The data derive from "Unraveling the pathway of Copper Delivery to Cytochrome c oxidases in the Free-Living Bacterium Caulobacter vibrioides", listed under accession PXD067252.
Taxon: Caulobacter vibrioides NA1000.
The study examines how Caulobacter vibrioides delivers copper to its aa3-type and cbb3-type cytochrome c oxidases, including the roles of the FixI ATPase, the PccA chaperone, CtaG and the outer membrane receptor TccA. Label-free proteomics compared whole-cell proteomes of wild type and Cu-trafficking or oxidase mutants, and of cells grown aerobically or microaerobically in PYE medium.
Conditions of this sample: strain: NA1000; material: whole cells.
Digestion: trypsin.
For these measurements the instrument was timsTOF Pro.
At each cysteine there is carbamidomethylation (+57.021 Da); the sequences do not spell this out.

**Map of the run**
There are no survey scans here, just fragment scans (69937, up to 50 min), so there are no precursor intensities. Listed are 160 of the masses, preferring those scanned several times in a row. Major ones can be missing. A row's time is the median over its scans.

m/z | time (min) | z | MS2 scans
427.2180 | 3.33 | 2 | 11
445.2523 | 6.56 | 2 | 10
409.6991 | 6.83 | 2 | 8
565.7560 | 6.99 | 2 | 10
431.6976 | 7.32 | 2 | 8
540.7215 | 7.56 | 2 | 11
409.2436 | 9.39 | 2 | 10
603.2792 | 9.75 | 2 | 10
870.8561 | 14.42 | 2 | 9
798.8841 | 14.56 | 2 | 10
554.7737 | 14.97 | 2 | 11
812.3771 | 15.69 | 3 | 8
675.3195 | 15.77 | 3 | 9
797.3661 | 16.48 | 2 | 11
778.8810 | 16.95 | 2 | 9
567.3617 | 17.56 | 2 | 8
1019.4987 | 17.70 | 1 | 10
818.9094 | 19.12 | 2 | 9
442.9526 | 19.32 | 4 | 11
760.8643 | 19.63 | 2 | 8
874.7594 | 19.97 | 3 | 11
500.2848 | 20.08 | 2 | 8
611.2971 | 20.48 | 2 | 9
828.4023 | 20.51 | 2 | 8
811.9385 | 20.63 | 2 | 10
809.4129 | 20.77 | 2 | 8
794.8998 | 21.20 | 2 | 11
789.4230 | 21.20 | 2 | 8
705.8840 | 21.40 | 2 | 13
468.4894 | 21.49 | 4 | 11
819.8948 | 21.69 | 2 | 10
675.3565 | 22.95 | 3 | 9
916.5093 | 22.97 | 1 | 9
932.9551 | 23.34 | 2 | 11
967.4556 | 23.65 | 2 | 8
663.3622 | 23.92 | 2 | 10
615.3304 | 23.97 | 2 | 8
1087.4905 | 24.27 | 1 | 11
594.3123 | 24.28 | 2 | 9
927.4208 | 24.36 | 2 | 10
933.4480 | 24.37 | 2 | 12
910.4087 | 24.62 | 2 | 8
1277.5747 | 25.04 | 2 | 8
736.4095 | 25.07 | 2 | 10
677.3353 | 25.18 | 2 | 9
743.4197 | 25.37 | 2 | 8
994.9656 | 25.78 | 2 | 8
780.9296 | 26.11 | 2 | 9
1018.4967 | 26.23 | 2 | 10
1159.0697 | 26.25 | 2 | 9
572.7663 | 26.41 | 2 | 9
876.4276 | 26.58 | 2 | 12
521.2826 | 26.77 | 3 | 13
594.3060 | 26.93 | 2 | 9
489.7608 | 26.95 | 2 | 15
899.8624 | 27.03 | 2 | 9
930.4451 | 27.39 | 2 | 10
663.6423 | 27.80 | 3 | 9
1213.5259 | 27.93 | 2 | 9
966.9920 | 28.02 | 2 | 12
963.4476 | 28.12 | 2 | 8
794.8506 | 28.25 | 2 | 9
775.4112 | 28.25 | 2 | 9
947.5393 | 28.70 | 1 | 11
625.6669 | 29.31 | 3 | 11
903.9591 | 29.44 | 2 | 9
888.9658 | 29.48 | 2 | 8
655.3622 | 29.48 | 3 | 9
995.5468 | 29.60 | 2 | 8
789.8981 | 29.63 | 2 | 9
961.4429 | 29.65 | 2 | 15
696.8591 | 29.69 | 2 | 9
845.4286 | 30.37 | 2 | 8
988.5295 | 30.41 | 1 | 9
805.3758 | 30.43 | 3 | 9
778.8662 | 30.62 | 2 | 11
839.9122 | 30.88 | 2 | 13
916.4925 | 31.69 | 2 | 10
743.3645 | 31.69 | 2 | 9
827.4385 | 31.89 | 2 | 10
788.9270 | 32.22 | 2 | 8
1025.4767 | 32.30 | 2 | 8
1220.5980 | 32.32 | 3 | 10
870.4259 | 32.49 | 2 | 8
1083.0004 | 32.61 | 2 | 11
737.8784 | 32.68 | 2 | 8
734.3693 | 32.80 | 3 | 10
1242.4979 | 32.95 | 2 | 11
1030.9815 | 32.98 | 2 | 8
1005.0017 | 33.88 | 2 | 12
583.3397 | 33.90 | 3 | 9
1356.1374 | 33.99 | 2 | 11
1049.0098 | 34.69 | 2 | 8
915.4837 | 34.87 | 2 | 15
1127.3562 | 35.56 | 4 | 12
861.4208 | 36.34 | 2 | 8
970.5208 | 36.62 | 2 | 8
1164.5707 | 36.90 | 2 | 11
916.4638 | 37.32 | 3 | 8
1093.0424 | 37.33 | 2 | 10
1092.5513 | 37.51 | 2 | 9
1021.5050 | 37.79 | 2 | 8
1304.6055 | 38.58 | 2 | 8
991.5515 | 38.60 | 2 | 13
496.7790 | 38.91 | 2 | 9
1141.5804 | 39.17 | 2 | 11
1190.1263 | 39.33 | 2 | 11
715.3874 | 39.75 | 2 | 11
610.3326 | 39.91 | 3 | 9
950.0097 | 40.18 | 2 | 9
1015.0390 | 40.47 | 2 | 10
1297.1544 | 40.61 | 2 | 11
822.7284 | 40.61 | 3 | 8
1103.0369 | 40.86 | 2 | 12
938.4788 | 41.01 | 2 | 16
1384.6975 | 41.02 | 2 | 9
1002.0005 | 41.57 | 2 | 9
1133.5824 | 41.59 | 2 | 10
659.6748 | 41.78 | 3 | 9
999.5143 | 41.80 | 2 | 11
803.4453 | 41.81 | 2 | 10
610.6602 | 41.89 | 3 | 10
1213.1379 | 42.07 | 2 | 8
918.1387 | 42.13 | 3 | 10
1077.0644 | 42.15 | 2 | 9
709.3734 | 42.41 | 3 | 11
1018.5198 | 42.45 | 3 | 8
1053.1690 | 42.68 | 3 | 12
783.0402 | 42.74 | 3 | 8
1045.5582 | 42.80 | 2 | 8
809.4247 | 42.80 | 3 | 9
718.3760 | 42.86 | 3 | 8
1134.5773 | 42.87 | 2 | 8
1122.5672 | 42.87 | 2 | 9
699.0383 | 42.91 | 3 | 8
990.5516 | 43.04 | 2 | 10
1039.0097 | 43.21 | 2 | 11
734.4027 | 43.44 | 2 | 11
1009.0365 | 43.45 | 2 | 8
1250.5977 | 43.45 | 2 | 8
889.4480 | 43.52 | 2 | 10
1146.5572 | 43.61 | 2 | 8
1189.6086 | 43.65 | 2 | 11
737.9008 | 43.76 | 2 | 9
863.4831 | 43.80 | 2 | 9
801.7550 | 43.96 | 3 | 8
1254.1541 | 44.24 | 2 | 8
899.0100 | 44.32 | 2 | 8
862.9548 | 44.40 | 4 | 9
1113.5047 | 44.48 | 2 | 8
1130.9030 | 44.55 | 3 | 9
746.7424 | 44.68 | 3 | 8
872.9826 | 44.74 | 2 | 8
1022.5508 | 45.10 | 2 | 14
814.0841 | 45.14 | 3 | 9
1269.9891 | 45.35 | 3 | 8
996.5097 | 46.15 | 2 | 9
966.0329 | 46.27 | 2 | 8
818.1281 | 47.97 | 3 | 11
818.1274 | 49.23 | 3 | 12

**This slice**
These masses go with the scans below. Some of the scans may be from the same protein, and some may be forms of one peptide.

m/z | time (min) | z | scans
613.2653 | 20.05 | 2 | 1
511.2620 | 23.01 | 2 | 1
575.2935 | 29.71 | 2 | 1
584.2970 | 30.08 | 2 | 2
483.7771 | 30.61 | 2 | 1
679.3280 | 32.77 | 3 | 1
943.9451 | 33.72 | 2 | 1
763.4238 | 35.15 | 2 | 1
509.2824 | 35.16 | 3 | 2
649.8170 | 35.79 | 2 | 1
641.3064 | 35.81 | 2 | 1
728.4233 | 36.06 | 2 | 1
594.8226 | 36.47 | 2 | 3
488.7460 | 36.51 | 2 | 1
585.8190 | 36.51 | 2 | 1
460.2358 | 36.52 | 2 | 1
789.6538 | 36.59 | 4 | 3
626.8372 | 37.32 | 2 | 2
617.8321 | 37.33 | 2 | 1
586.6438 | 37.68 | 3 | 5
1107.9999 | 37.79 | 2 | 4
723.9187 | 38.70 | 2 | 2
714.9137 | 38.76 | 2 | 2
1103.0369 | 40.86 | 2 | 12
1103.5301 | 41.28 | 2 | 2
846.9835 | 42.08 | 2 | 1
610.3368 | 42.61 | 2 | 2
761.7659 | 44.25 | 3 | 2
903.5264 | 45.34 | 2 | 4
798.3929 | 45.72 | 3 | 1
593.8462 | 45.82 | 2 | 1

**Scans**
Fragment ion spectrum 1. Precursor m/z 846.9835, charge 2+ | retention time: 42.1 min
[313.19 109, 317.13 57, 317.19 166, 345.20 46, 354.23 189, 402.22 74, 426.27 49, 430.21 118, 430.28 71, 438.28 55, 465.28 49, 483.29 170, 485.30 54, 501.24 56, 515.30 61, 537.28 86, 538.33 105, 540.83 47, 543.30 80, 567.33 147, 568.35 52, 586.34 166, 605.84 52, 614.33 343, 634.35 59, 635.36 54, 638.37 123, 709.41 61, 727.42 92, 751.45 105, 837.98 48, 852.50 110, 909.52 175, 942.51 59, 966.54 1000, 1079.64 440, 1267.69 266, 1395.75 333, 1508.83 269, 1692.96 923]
Top hit: ALIGAGMIGGTLAHIAAR [very strong]
Interpreted peaks: 966.54 y10, 1692.96 parent, 1079.64 y11, 614.33 b7, 1395.75 y15, 1508.83 y16, 1267.69 y13, 909.52 y9, 483.29 b6, 317.19 y3, 586.34 a7, 567.33 y5, 638.37 y6, 852.50 y8, 751.45 y7, 727.42 b8, 430.28 y4, 709.41 b8-H2O, 634.35 y13 2+, 942.51 b11, 317.13 internal-GAGM, 605.84 y12 2+, 465.28 b6-H2O, 426.27 b5, 837.98 parent-H2O 2+

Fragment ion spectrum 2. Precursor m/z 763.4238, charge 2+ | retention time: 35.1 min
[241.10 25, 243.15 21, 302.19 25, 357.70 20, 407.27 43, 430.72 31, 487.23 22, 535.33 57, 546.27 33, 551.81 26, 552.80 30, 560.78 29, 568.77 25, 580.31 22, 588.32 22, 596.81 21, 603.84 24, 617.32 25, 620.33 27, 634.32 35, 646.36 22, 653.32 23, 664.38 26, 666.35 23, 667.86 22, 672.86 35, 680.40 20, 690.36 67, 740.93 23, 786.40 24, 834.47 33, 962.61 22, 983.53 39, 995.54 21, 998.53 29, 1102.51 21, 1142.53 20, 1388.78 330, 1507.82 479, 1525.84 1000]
Top hit: HPLTDKGLEQFLK [very strong]
Interpreted peaks: 1525.84 parent, 1388.78 y12, 690.36 b12 2+, 535.33 y4, 407.27 y3, 546.27 b5-H2O, 834.47 y7, 664.38 y5, 646.36 y11 2+

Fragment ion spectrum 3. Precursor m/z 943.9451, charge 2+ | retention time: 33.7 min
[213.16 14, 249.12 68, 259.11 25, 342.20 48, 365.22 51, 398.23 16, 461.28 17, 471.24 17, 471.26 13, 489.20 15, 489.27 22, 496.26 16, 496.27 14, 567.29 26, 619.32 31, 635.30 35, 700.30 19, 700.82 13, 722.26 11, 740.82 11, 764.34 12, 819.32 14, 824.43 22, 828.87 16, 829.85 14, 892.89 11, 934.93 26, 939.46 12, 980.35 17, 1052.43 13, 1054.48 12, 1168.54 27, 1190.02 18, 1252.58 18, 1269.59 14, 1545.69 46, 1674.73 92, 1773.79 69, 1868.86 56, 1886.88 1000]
Top hit: IVEFETNDDEKAMFAK [very strong]
Interpreted peaks: 1886.88 parent, 1674.73 y14, 1773.79 y15, 365.22 y3, 342.20 b3, 1545.69 y13, 635.30 y11 2+, 1168.54 y10, 567.29 y5, 934.93 parent-H2O 2+, 489.27 b4, 824.43 y7, 461.28 a4, 496.26 y4, 828.87 y14-H2O 2+, 213.16 b2, 1269.59 y11, 471.26 b4-H2O, 1054.48 y9, 764.34 y13-H2O 2+, 939.46 y8

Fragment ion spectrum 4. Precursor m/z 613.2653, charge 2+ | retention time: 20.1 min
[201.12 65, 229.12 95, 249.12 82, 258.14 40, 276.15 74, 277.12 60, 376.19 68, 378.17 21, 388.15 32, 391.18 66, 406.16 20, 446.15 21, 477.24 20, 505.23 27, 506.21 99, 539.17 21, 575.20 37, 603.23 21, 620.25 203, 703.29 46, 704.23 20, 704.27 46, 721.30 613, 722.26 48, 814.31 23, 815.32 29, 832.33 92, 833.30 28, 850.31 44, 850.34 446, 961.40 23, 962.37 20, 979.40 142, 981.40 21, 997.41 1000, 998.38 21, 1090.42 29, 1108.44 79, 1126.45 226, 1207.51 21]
Top hit: VEFETNDDEK [very strong]
Interpreted peaks: 997.41 y8, 721.30 y6, 850.34 y7, 1126.45 y9, 620.25 y5, 979.40 y8-H2O, 506.21 y4, 229.12 b2, 832.33 y7-H2O, 249.12 internal-EF-CO, 1108.44 y9-H2O, 276.15 y2, 376.19 b3, 391.18 y3, 201.12 a2, 277.12 internal-EF, 703.29 b6-NH3, 704.27 y6-NH3, 258.14 y2-H2O, 388.15 internal-EFE-H2O, 505.23 b4, 446.15 internal-TNDD, 378.17 internal-FET, 603.23 y5-NH3, 406.16 internal-EFE, 477.24 a4

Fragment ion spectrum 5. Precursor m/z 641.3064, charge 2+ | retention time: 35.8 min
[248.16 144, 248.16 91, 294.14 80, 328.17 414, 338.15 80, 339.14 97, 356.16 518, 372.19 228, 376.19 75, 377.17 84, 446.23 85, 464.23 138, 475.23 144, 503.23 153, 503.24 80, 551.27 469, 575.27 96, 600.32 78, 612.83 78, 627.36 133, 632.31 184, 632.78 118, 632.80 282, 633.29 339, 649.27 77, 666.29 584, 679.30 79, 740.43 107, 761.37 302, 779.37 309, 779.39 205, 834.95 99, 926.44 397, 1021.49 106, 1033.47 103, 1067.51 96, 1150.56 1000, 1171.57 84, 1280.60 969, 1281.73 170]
Top hit: MQ[Ammonia-loss]IFLDSTDTK [moderate]
Interpreted peaks: 1150.56 y10, 666.29 y6, 356.16 b3, 551.27 y5, 328.17 a3, 926.44 y8, 761.37 y7-H2O, 372.19 internal-Q[Ammonia-loss]IF, 779.39 y7, 632.31 parent-H2O 2+, 503.23 b4, 475.23 a4, 464.23 y4, 632.78 parent-NH3 2+, 339.14 b3-NH3, 248.16 y2, 446.23 y4-H2O, 338.15 b3-H2O, 649.27 y6-NH3, 376.19 internal-FLD

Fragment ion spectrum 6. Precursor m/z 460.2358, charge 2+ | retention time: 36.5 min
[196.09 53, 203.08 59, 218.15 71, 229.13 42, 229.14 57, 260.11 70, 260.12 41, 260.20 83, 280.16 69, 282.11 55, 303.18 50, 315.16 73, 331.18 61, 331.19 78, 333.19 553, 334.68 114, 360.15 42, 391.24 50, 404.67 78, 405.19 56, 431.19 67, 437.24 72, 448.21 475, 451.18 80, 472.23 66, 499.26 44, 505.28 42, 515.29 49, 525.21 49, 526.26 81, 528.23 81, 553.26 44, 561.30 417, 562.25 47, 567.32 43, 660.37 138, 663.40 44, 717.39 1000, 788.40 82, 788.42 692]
Top hit: MAGVLDSAR [very strong]
Interpreted peaks: 717.39 y7, 788.42 y8, 333.19 y3, 448.21 y4, 561.30 y5, 660.37 y6, 260.11 b3, 431.19 y4-NH3, 203.08 b2, 229.13 y2-NH3

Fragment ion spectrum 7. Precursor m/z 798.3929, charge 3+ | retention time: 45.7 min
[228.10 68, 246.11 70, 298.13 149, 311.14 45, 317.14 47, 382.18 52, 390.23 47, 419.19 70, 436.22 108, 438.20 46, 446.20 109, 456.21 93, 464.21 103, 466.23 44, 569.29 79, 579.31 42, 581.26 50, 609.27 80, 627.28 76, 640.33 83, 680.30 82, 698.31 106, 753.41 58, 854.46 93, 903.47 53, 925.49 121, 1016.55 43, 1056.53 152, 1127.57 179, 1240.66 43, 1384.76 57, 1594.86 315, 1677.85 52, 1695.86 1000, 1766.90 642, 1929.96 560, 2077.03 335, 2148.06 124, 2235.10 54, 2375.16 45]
Top hit: TGSAFYAPAESAIAMATSYLKDK [very strong]
Interpreted peaks: 1695.86 y16, 1766.90 y17, 1929.96 y18, 2077.03 y19, 1127.57 y10, 1056.53 y9, 2148.06 y20, 925.49 y8, 446.20 b5-H2O, 436.22 a5, 698.31 b7, 464.21 b5, 456.21 internal-PAESA, 854.46 y7, 680.30 b7-H2O, 609.27 b6-H2O, 569.29 internal-PAESAI, 627.28 b6, 246.11 b3, 228.10 b3-H2O, 753.41 y6, 2235.10 y21, 382.18 internal-AFY, 1677.85 y16-H2O, 317.14 b4, 390.23 y3, 311.14 internal-FY, 1240.66 y11

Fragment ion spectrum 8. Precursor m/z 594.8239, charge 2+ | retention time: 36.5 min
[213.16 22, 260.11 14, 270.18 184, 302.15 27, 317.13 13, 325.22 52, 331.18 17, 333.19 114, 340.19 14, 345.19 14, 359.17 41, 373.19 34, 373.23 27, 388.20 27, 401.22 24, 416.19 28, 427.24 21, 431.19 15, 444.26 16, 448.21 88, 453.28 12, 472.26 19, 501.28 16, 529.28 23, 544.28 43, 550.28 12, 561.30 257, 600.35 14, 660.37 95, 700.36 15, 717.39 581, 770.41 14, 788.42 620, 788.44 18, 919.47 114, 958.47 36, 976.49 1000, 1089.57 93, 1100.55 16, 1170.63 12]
Relative to scan 6, this peptide measures about 269.18 Da heavier. Shared peaks include scan 6's y3, y4, y5, y6, y7 and y8. Moved by the same mass: that scan's b2 to 472.26 (b5 here), b3 to 529.28 (b6 here).
Top hit: VIGMAGVLDSAR [very strong]
Interpreted peaks: 976.49 y10, 788.42 y8, 717.39 y7, 561.30 y5, 270.18 b3, 919.47 y9, 333.19 y3, 660.37 y6, 1089.57 y11, 448.21 y4, 359.17 internal-MAGV, 958.47 y10-H2O, 373.19 internal-IGMA, 373.23 a4, 302.15 internal-IGM, 401.22 b4, 529.28 b6, 213.16 b2, 472.26 b5, 501.28 a6, 444.26 a5, 431.19 y4-NH3, 700.36 y7-NH3, 260.11 internal-GMA, 770.41 y8-H2O, 317.13 internal-GMAG

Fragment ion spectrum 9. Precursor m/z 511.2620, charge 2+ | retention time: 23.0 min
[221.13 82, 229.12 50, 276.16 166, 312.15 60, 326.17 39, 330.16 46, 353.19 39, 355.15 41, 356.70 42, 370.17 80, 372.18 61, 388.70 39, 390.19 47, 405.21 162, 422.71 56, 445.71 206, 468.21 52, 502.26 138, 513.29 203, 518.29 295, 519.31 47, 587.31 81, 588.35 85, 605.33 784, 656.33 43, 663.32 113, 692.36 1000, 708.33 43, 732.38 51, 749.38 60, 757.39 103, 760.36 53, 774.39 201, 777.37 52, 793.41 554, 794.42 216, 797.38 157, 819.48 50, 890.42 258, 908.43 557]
Top hit: LDTSSLETR [very strong]
Interpreted peaks: 692.36 y6, 605.33 y5, 908.43 y8, 793.41 y7, 518.29 y4, 890.42 y8-H2O, 445.71 y8-H2O 2+, 276.16 y2, 405.21 y3, 502.26 parent-H2O 2+, 587.31 y5-H2O, 312.15 b3-H2O, 229.12 b2, 330.16 b3

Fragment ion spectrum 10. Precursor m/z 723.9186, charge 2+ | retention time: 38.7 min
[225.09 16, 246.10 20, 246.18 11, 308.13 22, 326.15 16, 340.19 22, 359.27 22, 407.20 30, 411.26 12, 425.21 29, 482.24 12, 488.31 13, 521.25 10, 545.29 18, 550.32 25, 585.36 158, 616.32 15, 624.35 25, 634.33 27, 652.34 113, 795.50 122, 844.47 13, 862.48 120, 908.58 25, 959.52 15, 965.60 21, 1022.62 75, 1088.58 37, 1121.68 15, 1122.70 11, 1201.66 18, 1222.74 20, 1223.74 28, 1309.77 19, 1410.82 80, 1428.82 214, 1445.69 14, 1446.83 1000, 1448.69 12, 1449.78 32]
Top hit: HSTVGGLPLPELVK [very strong]
Interpreted peaks: 1446.83 parent, 585.36 y5, 795.50 y7, 862.48 b9, 652.34 b7, 1022.62 y10, 1088.58 b11, 407.20 b4-H2O, 425.21 b4, 1223.74 y12 isotope, 634.33 b7-H2O, 624.35 a7, 908.58 y8, 550.32 internal-PLPEL, 308.13 b3-H2O, 340.19 internal-LPE, 359.27 y3, 965.60 y9, 1222.74 y12, 1309.77 y13, 1201.66 b12, 326.15 b3, 959.52 b10, 488.31 y4, 844.47 b9-H2O, 482.24 b5, 246.18 y2, 521.25 b6-H2O

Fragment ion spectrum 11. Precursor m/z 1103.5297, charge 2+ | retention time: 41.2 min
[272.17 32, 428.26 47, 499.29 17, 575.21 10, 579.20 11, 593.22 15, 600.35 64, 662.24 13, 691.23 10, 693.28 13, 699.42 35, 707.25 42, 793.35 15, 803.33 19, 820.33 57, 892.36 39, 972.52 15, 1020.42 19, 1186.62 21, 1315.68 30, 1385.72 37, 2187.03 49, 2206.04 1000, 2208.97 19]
Top hit: GAN[Deamidated]DYADIAGADVCIVTAGVPR [moderate]
Interpreted peaks: 2206.04 parent, 600.35 y6, 428.26 y4, 892.36 b9, 1385.72 y14, 699.42 y7, 272.17 y2, 1186.62 y11, 1020.42 b11, 499.29 y5, 972.52 y9, 593.22 b6, 575.21 b6-H2O

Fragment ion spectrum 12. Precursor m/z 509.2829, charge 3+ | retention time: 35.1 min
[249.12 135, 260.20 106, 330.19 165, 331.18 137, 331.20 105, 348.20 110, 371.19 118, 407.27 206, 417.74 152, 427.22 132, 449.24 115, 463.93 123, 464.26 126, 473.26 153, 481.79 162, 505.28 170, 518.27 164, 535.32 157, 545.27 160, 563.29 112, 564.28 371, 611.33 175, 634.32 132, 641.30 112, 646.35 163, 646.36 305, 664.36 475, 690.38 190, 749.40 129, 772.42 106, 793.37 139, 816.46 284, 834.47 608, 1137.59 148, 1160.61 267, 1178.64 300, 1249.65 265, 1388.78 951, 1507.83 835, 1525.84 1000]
The same neutral mass as scan 2, in a different charge state and at about the same time. The peaks in common include that scan's y3, y4, y5, y7, y11 2+ and y12.
Top hit: HPLTDKGLEQFLK [very strong]
Interpreted peaks: 1525.84 parent, 1388.78 y12, 834.47 y7, 664.36 y5, 564.28 b5, 646.36 y11 2+, 1178.64 y10, 816.46 y7-H2O, 407.27 y3, 690.38 b12 2+, 330.19 b3-H2O, 646.35 y5-H2O, 481.79 y8 2+, 535.32 y4, 417.74 y7 2+, 427.22 internal-PLTD, 749.40 b7, 449.24 b4, 348.20 b3, 260.20 y2

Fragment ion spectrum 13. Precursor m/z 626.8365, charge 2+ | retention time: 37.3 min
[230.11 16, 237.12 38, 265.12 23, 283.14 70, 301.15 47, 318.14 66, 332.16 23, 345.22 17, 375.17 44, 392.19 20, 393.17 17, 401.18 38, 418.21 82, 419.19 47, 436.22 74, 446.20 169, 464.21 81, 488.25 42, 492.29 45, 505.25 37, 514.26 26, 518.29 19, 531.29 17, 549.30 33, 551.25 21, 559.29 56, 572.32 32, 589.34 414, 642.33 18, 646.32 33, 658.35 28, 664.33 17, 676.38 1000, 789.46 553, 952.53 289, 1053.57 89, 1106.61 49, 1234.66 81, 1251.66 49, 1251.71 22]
Top hit: AGATYISPFIGR [very strong]
Interpreted peaks: 676.38 y6, 789.46 y7, 589.34 y5, 952.53 y8, 446.20 b5-H2O, 1053.57 y9, 464.21 b5, 436.22 a5, 283.14 b4-H2O, 559.29 b6-H2O, 1106.61 y10-H2O, 301.15 b4, 492.29 y4, 237.12 internal-TY-CO, 646.32 b7-H2O, 572.32 y5-NH3, 265.12 internal-TY, 332.16 internal-SPF, 518.29 y9-H2O 2+, 664.33 b7, 393.17 internal-GATY, 345.22 y3, 230.11 internal-GAT

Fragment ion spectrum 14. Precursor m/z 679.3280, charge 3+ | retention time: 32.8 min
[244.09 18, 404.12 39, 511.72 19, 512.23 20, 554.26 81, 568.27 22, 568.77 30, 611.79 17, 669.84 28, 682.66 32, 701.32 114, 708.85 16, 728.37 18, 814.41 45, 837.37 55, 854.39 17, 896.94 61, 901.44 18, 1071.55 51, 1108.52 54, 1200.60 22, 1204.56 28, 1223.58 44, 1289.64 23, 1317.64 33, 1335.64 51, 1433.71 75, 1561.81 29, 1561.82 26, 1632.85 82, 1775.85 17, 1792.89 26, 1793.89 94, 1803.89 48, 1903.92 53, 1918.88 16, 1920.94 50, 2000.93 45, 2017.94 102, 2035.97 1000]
Top hit: DQCAKPHQGLSLFYTDR [very strong]
Interpreted peaks: 2035.97 parent, 701.32 y5, 1632.85 y14, 554.26 y4, 1433.71 y12, 896.94 y15 2+, 837.37 b7, 1903.92 y16-NH3, 1071.55 y9, 1335.64 b12, 1920.94 y16, 814.41 y6, 404.12 b3, 1317.64 b12-H2O, 568.77 b10 2+ isotope, 1561.81 y13, 1204.56 b11-H2O, 1792.89 y15, 568.27 b10 2+, 512.23 b9 2+ isotope, 511.72 b9 2+, 244.09 b2, 901.44 y7, 611.79 b11 2+, 1775.85 y15-NH3, 708.85 y12-NH3 2+

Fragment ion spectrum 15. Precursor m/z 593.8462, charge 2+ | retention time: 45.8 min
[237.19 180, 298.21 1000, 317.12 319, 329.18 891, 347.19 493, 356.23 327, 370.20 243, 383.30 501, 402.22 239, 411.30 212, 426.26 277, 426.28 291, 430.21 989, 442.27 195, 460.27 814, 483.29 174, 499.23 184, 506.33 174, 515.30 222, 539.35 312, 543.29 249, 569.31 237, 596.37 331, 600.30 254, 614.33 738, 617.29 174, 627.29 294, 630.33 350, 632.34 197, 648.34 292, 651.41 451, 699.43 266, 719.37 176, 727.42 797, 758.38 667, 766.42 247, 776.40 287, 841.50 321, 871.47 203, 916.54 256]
Top hit: IALIGAGMIGGTL [very strong]
Interpreted peaks: 298.21 b3, 329.18 y4-H2O, 460.27 y5, 727.42 b8, 758.38 y9-H2O, 347.19 y4, 630.33 y7-H2O, 596.37 b7, 539.35 b6, 648.34 y7, 776.40 y9, 411.30 b4, 871.47 y10-H2O, 442.27 y5-H2O, 719.37 y8

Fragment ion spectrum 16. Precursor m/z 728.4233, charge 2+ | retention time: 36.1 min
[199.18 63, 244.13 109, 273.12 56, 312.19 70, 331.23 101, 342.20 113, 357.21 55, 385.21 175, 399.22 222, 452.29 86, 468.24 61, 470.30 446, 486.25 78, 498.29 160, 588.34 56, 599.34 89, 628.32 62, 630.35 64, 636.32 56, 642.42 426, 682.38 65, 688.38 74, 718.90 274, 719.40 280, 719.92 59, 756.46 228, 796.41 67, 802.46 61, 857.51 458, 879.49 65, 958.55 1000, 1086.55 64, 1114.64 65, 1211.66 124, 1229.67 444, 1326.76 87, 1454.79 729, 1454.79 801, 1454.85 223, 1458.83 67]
Top hit: LIDGVTTNPTLIAK [very strong]
Interpreted peaks: 958.55 y9, 857.51 y8, 470.30 a5, 1229.67 y12, 642.42 y6, 756.46 y7, 399.22 b4, 385.21 internal-IDGV, 498.29 b5, 1211.66 y12-H2O, 342.20 b3, 331.23 y3, 599.34 b6, 312.19 internal-PTL, 796.41 b8-H2O, 682.38 b7-H2O, 1114.64 y11, 199.18 a2

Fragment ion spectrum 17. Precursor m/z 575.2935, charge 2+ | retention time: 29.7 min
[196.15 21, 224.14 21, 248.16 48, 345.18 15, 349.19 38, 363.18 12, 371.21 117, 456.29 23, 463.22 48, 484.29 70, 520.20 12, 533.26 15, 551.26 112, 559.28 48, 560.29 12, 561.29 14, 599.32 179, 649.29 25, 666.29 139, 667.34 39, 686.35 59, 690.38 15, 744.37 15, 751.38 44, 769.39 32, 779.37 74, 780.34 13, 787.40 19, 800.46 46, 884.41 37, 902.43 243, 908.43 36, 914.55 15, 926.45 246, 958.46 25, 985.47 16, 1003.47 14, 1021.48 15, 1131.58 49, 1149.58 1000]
Top hit: none found

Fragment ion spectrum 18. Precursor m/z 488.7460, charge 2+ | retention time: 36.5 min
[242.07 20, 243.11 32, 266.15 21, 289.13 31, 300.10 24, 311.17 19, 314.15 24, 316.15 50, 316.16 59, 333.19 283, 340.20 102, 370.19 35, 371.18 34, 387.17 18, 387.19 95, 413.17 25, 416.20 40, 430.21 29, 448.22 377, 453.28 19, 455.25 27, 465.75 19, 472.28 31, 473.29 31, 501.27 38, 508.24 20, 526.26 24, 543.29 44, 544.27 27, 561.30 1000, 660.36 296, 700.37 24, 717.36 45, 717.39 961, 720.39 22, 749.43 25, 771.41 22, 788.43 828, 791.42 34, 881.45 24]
Against scan 6, the neutral mass is about 57.02 Da heavier. Shared peaks include that scan's y3, y4, y5, y6, y7 and y8.
Top hit: GMAGVLDSAR [very strong]
Interpreted peaks: 561.30 y5, 717.39 y7, 788.43 y8, 448.22 y4, 660.36 y6, 333.19 y3, 316.16 y3-NH3, 316.15 internal-LDS, 543.29 y5-H2O, 416.20 b5, 430.21 y4-H2O, 544.27 y5-NH3, 700.37 y7-NH3

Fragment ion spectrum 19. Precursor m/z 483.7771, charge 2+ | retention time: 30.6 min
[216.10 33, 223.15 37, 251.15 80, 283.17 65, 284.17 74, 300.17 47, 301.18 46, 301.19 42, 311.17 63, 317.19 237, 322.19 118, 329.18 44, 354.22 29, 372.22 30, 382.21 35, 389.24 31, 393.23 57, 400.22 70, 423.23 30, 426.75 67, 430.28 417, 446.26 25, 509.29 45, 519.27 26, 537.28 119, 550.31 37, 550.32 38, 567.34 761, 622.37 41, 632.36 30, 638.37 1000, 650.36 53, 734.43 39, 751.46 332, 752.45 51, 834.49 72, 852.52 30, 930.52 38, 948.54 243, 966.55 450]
Compared with scan 1, the neutral mass is about 726.41 Da lighter. Recurring here: scan 1's y3, y4, y5, y6 and y7. Shifted by that mass: that scan's b11 to 216.10 (b3 here).
Top hit: GGTLAHIAAR [very strong]
Interpreted peaks: 638.37 y6, 567.34 y5, 966.55 parent, 430.28 y4, 751.46 y7, 317.19 y3, 537.28 b6, 322.19 internal-LAH, 251.15 internal-HI, 284.17 y5 2+, 834.49 y8-H2O, 400.22 b5, 426.75 y8 2+, 311.17 b4-H2O, 393.23 internal-AHIA, 650.36 b7, 300.17 y3-NH3, 509.29 a6, 329.18 b4, 622.37 a7, 734.43 y7-NH3, 550.31 y5-NH3, 223.15 internal-HI-CO, 382.21 b5-H2O, 216.10 b3, 632.36 b7-H2O, 423.23 internal-TLAH, 519.27 b6-H2O, 446.26 y9-H2O 2+

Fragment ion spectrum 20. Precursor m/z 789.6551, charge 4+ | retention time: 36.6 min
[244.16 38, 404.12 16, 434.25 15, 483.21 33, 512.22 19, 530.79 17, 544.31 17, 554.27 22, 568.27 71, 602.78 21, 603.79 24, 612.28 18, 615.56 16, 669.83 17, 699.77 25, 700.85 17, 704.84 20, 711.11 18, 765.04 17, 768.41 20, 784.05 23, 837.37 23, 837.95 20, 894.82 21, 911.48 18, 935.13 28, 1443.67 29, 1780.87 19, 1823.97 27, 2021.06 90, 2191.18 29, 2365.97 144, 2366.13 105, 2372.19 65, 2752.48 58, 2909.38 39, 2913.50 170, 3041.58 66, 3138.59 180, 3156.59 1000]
Relative to scan 14, this peptide measures about 1119.63 Da heavier. Shared peaks include that scan's b3, b7 and b10 2+. Moved by the same mass: scan 14's y7 to 2021.06 (y17 here), y9 to 2191.18 (y19 here), y14 to 2752.48 (y24 here).
Top hit: DQCAKPHQGLSLFYTDRENIEAKPIPK [weak]
Interpreted peaks: 2021.06 y17, 568.27 b10 2+, 2752.48 y24, 244.16 y2, 483.21 b8 2+, 2191.18 y19, 837.37 b7, 602.78 b11-H2O 2+, 404.12 b3

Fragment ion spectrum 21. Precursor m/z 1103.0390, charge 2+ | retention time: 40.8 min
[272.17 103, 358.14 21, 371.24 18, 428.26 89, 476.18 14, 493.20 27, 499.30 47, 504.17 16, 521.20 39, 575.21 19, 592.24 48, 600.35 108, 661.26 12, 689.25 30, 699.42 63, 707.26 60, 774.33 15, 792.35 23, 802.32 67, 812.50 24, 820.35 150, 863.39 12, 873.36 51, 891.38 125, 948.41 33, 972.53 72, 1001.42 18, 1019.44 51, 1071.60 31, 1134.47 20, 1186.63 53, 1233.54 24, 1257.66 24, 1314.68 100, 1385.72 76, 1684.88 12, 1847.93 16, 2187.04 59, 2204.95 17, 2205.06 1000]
Top hit: GANDYADIAGADVCIVTAGVPR [very strong]
Interpreted peaks: 2205.06 parent, 820.35 b8, 891.38 b9, 600.35 y6, 272.17 y2, 1314.68 y13, 428.26 y4, 1385.72 y14, 972.53 y9, 699.42 y7, 707.26 b7, 1186.63 y11, 1019.44 b11, 592.24 b6, 499.30 y5, 521.20 b5, 948.41 b10, 1071.60 y10, 689.25 b7-H2O, 493.20 a5, 1257.66 y12, 1233.54 b13, 812.50 y8, 792.35 a8, 358.14 b4, 1134.47 b12, 575.21 b6-NH3, 1001.42 b11-H2O, 371.24 y3, 504.17 b5-NH3, 1847.93 y18, 863.39 a9, 1684.88 y17

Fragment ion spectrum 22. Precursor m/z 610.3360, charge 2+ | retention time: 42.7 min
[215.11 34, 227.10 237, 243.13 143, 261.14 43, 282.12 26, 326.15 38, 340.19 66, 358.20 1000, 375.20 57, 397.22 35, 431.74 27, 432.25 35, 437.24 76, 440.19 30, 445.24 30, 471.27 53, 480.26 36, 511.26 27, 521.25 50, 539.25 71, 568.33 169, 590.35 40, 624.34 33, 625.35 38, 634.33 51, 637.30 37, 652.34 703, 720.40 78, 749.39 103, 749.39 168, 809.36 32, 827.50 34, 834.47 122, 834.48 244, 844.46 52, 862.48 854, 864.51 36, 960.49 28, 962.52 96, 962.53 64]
Against scan 10, the neutral mass is about 227.17 Da lighter. Recurring here: that scan's b3, b7 and b9. Shifted by that mass: that scan's y4 to 261.14 (y2 here), y5 to 358.20 (y3 here), y7 to 568.33 (y5 here).
Top hit: HSTVGGLPLPEL [very strong]
Interpreted peaks: 358.20 y3, 862.48 b9, 652.34 b7, 834.48 a9, 227.10 internal-PE, 568.33 y5, 749.39 b8, 243.13 y2-H2O, 437.24 internal-PLPE, 539.25 b6, 340.19 y3-H2O, 375.20 b8 2+, 471.27 y4, 844.46 b9-H2O, 634.33 b7-H2O, 521.25 b6-H2O, 261.14 y2, 326.15 b3, 480.26 b10 2+, 624.34 a7, 511.26 a6, 431.74 b9 2+

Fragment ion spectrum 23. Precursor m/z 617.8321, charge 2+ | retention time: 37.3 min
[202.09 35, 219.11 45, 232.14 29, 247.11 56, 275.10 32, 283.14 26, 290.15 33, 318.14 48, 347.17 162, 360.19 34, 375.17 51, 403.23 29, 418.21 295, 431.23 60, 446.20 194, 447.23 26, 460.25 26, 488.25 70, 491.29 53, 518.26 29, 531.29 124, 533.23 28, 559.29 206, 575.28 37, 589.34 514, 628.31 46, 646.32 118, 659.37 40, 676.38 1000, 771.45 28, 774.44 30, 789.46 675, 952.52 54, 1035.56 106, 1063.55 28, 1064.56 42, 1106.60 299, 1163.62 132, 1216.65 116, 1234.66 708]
Compared with scan 13, the neutral mass is about 18.01 Da lighter. The peaks in common include scan 13's y5, y6, y7 and y8. Shifted by that mass: scan 13's b4 to 283.14, b5 to 446.20, b7 to 646.32, y9 to 1035.56.
Top hit: AGAT[Dehydrated]YISPFIGR [strong]
Interpreted peaks: 676.38 y6, 1234.66 parent, 789.46 y7, 589.34 y5, 1106.60 y10, 418.21 a5, 559.29 b6, 446.20 b5, 1163.62 y11, 531.29 a6, 646.32 b7, 1035.56 y9, 431.23 internal-AT[Dehydrated]YI, 247.11 internal-T[Dehydrated]Y, 952.52 y8, 375.17 internal-GAT[Dehydrated]Y, 318.14 internal-AT[Dehydrated]Y, 628.31 b7-H2O, 219.11 internal-T[Dehydrated]Y-CO, 360.19 internal-T[Dehydrated]YI, 232.14 y2, 771.45 y7-H2O, 283.14 b4, 447.23 internal-T[Dehydrated]YIS

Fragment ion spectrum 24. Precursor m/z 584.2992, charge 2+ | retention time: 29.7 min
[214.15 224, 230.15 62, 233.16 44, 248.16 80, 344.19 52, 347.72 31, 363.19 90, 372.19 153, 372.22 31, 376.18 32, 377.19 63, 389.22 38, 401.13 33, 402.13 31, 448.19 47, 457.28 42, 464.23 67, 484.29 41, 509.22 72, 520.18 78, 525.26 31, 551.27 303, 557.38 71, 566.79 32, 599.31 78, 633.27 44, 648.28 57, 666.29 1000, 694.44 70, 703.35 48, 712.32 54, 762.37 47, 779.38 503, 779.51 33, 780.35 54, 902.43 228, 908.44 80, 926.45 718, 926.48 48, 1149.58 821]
Top hit: QIFLDSTDTK [very strong]
Interpreted peaks: 666.29 y6, 926.45 y8, 779.38 y7, 551.27 y5, 902.43 b8-H2O, 214.15 a2, 372.19 b3-NH3, 363.19 y3, 248.16 y2, 908.44 y8-H2O, 599.31 b5-H2O, 464.23 y4, 230.15 y2-H2O, 648.28 y6-H2O, 484.29 b4-H2O, 389.22 b3

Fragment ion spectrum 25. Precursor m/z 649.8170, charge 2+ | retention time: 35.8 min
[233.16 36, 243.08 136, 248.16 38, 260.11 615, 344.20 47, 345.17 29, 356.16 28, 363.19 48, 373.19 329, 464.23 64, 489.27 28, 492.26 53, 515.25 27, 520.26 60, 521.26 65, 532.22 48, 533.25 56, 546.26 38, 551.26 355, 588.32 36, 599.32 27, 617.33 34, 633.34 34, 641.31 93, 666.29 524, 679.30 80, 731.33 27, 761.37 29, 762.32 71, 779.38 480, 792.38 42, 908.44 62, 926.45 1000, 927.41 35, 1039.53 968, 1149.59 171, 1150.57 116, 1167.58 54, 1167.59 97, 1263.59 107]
Relative to scan 24, the neutral mass is about 131.04 Da heavier. The peaks in common include that scan's y2, y3, y4, y5, y6, y7 and y8. Moved by the same mass: that scan's b3 to 520.26 (b4 here).
Top hit: MQIFLDSTDTK [very strong]
Interpreted peaks: 926.45 y8, 1039.53 y9, 260.11 b2, 666.29 y6, 779.38 y7, 551.26 y5, 373.19 b3, 1149.59 y10-H2O, 243.08 b2-NH3, 1150.57 y10-NH3, 1167.59 y10, 641.31 parent-NH3 2+, 464.23 y4, 908.44 y8-H2O, 520.26 b4, 533.25 y5-H2O, 492.26 a4, 363.19 y3, 248.16 y2, 633.34 b5, 345.17 y3-H2O, 761.37 y7-H2O, 489.27 internal-IFLD, 356.16 b3-NH3, 731.33 b6-NH3

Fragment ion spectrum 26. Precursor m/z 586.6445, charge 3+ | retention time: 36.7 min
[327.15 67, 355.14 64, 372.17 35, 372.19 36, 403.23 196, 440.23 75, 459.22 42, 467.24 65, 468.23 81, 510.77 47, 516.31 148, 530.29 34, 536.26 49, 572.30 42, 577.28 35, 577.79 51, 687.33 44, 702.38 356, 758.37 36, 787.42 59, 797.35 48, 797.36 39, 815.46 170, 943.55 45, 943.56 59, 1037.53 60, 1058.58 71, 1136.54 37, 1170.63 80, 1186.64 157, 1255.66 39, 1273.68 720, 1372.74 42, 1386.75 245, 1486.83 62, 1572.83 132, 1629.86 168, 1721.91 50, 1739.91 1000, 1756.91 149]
Top hit: QGWLSQDKLDAIVER [very strong]
Interpreted peaks: 1273.68 y11, 702.38 y6, 1386.75 y12, 403.23 y3, 815.46 y7, 1629.86 y14, 1186.64 y10, 516.31 y4, 1572.83 y13, 468.23 b4-NH3, 1058.58 y9, 467.24 b4-H2O, 355.14 b3-NH3, 943.56 y8, 459.22 internal-SQDK, 1255.66 y11-H2O, 797.36 b7-H2O, 577.28 b10-H2O 2+, 372.17 b3

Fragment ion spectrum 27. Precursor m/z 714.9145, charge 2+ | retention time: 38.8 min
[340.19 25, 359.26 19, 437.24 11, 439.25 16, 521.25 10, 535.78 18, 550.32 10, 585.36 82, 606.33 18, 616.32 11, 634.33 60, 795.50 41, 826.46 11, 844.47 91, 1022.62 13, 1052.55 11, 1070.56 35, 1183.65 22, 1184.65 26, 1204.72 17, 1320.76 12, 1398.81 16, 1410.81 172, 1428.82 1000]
Against scan 10, the neutral mass is about 18.01 Da lighter. Shared peaks include scan 10's y3, y5, y7 and y10. Shifted by that mass: scan 10's b7 to 634.33, b9 to 844.47, b11 to 1070.56, b12 to 1183.65, y12 to 1204.72.
Top hit: HST[Dehydrated]VGGLPLPELVK [moderate]; HS[Dehydrated]TVGGLPLPELVK [very weak]
Interpreted peaks, assuming the first: 1428.82 parent, 844.47 b9, 585.36 y5, 634.33 b7, 795.50 y7, 1070.56 b11, 1184.65 b12 isotope, 340.19 internal-LPE, 1183.65 b12, 359.26 y3, 606.33 a7, 535.78 b11 2+, 1204.72 y12, 439.25 internal-PELV, 1022.62 y10, 826.46 b9-H2O, 1052.55 b11-H2O, 616.32 b7-H2O, 437.24 internal-PLPE, 521.25 b6, 550.32 internal-PLPEL

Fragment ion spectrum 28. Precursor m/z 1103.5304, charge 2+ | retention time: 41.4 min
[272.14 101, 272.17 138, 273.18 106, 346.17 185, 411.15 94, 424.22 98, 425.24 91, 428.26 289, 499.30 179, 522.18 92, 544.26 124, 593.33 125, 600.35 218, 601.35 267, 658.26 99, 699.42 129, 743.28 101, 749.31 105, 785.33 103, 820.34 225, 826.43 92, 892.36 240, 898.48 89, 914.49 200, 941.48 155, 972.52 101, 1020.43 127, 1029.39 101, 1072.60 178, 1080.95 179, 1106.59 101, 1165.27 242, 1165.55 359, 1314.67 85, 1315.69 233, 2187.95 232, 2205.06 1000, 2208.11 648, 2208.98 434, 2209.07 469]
Relative to scan 21, the neutral mass is about 0.98 Da heavier. The peaks in common include that scan's y2, y4, y5, y6, y7, y9 and y13. Moved by the same mass: that scan's b5 to 522.18, b9 to 892.36, b11 to 1020.43.
Top hit: GAN[Deamidated]DYADIAGADVCIVTAGVPR [moderate]
Interpreted peaks: 428.26 y4, 892.36 b9, 600.35 y6, 499.30 y5, 272.17 y2, 699.42 y7, 1020.43 b11, 972.52 y9, 522.18 b5, 1314.67 y13

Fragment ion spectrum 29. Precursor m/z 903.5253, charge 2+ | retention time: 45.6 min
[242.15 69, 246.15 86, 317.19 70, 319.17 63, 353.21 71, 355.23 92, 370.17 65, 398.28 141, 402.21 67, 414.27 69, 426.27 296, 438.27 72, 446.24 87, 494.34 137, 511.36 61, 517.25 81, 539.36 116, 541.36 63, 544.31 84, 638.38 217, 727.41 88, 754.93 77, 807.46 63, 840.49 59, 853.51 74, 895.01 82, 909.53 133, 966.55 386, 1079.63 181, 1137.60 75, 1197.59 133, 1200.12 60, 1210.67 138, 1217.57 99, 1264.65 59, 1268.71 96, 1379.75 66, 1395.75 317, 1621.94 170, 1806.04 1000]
Against scan 1, this peptide measures about 113.08 Da heavier. The peaks in common include scan 1's y3, y6, y9, y10, y11 and y15. Shifted by that mass: scan 1's b5 to 539.36 (b6 here), b7 to 727.41 (b8 here), b8 to 840.49 (b9 here), y16 to 1621.94 (y17 here).
Top hit: IALIGAGMIGGTLAHIAAR [very strong]
Interpreted peaks: 1806.04 parent, 966.55 y10, 1395.75 y15, 638.38 y6, 1079.63 y11, 1621.94 y17, 1210.67 y12, 909.53 y9, 539.36 b6, 355.23 internal-ALIG, 727.41 b8, 246.15 y2, 895.01 parent-NH3 2+, 754.93 y16 2+, 317.19 y3, 242.15 internal-IGA, 807.46 b18-H2O 2+, 511.36 a6, 840.49 b9

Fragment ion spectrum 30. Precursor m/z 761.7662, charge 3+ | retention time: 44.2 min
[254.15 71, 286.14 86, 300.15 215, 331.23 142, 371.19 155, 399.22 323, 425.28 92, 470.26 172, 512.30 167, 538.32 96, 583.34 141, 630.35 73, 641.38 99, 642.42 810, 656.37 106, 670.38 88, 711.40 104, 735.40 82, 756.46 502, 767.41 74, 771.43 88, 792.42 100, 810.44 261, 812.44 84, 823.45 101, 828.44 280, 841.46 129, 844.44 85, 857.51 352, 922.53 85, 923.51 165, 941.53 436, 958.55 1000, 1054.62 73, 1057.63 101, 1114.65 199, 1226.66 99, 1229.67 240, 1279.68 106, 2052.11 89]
Compared with scan 16, the neutral mass is about 827.44 Da heavier. Shared peaks include that scan's y3, y6, y7, y8, y9, y11 and y12. Moved by the same mass: scan 16's b4 to 1226.66 (b13 here).
Top hit: VIADLASTGLIDGVTTNPTLIAK [very strong]
Interpreted peaks: 958.55 y9, 642.42 y6, 756.46 y7, 941.53 b10, 857.51 y8, 399.22 b4, 828.44 b9, 810.44 b9-H2O, 1229.67 y12, 300.15 internal-IAD, 1114.65 y11, 512.30 b5, 923.51 b10-H2O, 371.19 internal-ADLA, 331.23 y3, 583.34 b6, 1057.63 y10, 1226.66 b13, 670.38 b7, 771.43 b8, 1054.62 b11

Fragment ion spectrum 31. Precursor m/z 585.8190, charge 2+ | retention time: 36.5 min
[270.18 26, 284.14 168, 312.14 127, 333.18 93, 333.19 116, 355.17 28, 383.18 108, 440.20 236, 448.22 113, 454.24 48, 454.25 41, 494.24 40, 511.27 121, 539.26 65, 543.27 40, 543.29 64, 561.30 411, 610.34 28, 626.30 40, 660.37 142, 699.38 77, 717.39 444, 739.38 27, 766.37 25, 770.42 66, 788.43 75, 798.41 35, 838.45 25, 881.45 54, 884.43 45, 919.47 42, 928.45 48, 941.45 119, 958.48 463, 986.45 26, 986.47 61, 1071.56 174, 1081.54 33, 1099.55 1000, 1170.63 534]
Top hit: none found

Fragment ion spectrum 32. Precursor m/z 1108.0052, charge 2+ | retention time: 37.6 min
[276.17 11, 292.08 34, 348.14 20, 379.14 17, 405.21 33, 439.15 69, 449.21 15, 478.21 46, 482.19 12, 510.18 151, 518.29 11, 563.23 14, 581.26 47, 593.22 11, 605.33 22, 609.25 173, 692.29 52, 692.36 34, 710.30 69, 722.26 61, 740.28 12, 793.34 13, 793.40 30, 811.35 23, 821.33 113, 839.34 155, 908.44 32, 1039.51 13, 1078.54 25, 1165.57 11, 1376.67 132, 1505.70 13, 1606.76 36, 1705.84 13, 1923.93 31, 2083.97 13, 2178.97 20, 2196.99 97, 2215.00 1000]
Compared with scan 9, the neutral mass is about 1193.49 Da heavier. The peaks in common include that scan's y2, y3, y4, y5, y6, y7 and y8.
Top hit: MCFAVTEPNSGLDTSSLETR [very strong]
Interpreted peaks: 2215.00 parent, 609.25 b5, 839.34 b7, 510.18 b4, 1376.67 y13, 821.33 b7-H2O, 710.30 b6, 439.15 b3, 692.29 b6-H2O, 581.26 a5, 478.21 internal-CFAV, 1606.76 y15, 692.36 y6, 292.08 b2, 405.21 y3, 908.44 y8, 1923.93 y18, 793.40 y7, 1078.54 y10, 811.35 a7, 605.33 y5, 379.14 internal-CFA, 1505.70 y14, 1705.84 y16, 2083.97 y19, 482.19 a4, 276.17 y2, 1165.57 y11, 518.29 y4

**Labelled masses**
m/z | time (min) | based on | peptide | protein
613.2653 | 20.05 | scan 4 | VEFETNDDEK | mdh
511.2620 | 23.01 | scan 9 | LDTSSLETR | Acyl-CoA dehydrogenase (A0A0H3CC12)
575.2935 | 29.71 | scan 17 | unassigned | -
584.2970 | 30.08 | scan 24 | QIFLDSTDTK | tal
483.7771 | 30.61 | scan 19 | GGTLAHIAAR | mdh
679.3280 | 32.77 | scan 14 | DQCAKPHQGLSLFYTDR | Acyl-CoA dehydrogenase (A0A0H3CC12)
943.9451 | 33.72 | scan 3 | IVEFETNDDEKAMFAK | mdh
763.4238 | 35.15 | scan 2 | HPLTDKGLEQFLK | tal
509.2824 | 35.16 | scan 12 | HPLTDKGLEQFLK | tal
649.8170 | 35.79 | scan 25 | MQIFLDSTDTK | tal
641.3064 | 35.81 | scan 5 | MQ[Ammonia-loss]IFLDSTDTK (uncertain) | tal, if the peptide is right
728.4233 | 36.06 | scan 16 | LIDGVTTNPTLIAK | tal
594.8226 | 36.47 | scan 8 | VIGMAGVLDSAR | mdh
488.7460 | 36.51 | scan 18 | GMAGVLDSAR | mdh
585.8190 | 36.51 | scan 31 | unassigned | -
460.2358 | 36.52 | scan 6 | MAGVLDSAR | mdh
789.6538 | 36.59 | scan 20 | DQCAKPHQGLSLFYTDRENIEAKPIPK (uncertain) | Acyl-CoA dehydrogenase (A0A0H3CC12), if the peptide is right
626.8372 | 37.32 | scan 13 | AGATYISPFIGR | tal
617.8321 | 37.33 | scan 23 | AGAT[Dehydrated]YISPFIGR | tal
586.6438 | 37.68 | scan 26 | QGWLSQDKLDAIVER | mdh
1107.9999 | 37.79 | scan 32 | MCFAVTEPNSGLDTSSLETR | Acyl-CoA dehydrogenase (A0A0H3CC12)
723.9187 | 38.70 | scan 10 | HSTVGGLPLPELVK | mdh
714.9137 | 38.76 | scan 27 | HST[Dehydrated]VGGLPLPELVK (site uncertain) | mdh
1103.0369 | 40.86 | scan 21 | GANDYADIAGADVCIVTAGVPR | mdh
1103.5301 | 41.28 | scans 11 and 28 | GAN[Deamidated]DYADIAGADVCIVTAGVPR (uncertain) | mdh, if the peptide is right
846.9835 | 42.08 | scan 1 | ALIGAGMIGGTLAHIAAR | mdh
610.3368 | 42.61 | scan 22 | HSTVGGLPLPEL | mdh
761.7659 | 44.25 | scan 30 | VIADLASTGLIDGVTTNPTLIAK | tal
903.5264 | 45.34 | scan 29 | IALIGAGMIGGTLAHIAAR | mdh
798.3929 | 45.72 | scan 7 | TGSAFYAPAESAIAMATSYLKDK | mdh
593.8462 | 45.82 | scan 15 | IALIGAGMIGGTL | mdh

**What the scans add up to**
- Scans 1, 3, 4, 6, 7, 8, 10, 15, 18, 19, 21, 22, 26, 27 and 29: 14 peptides of Malate dehydrogenase (mdh, B8GVT2). These scans cover residues 6-24, 62-83, 141-152, 186-214, 228-250 and 285-300 of its 320 residues. Scans 11 and 28 may belong here too.
- Scans 2, 12, 13, 16, 23, 24, 25 and 30: 6 peptides of Probable transaldolase (tal, B8H6D3). These scans cover residues 1-34, 121-132 and 195-207 of its 217 residues. Scan 5 may belong here too.
- Scans 9, 14 and 32: 3 peptides of Acyl-CoA dehydrogenase (CCNA_02413, A0A0H3CC12). These scans cover residues 123-142 and 178-194 of its 387 residues. Scan 20 may belong here too.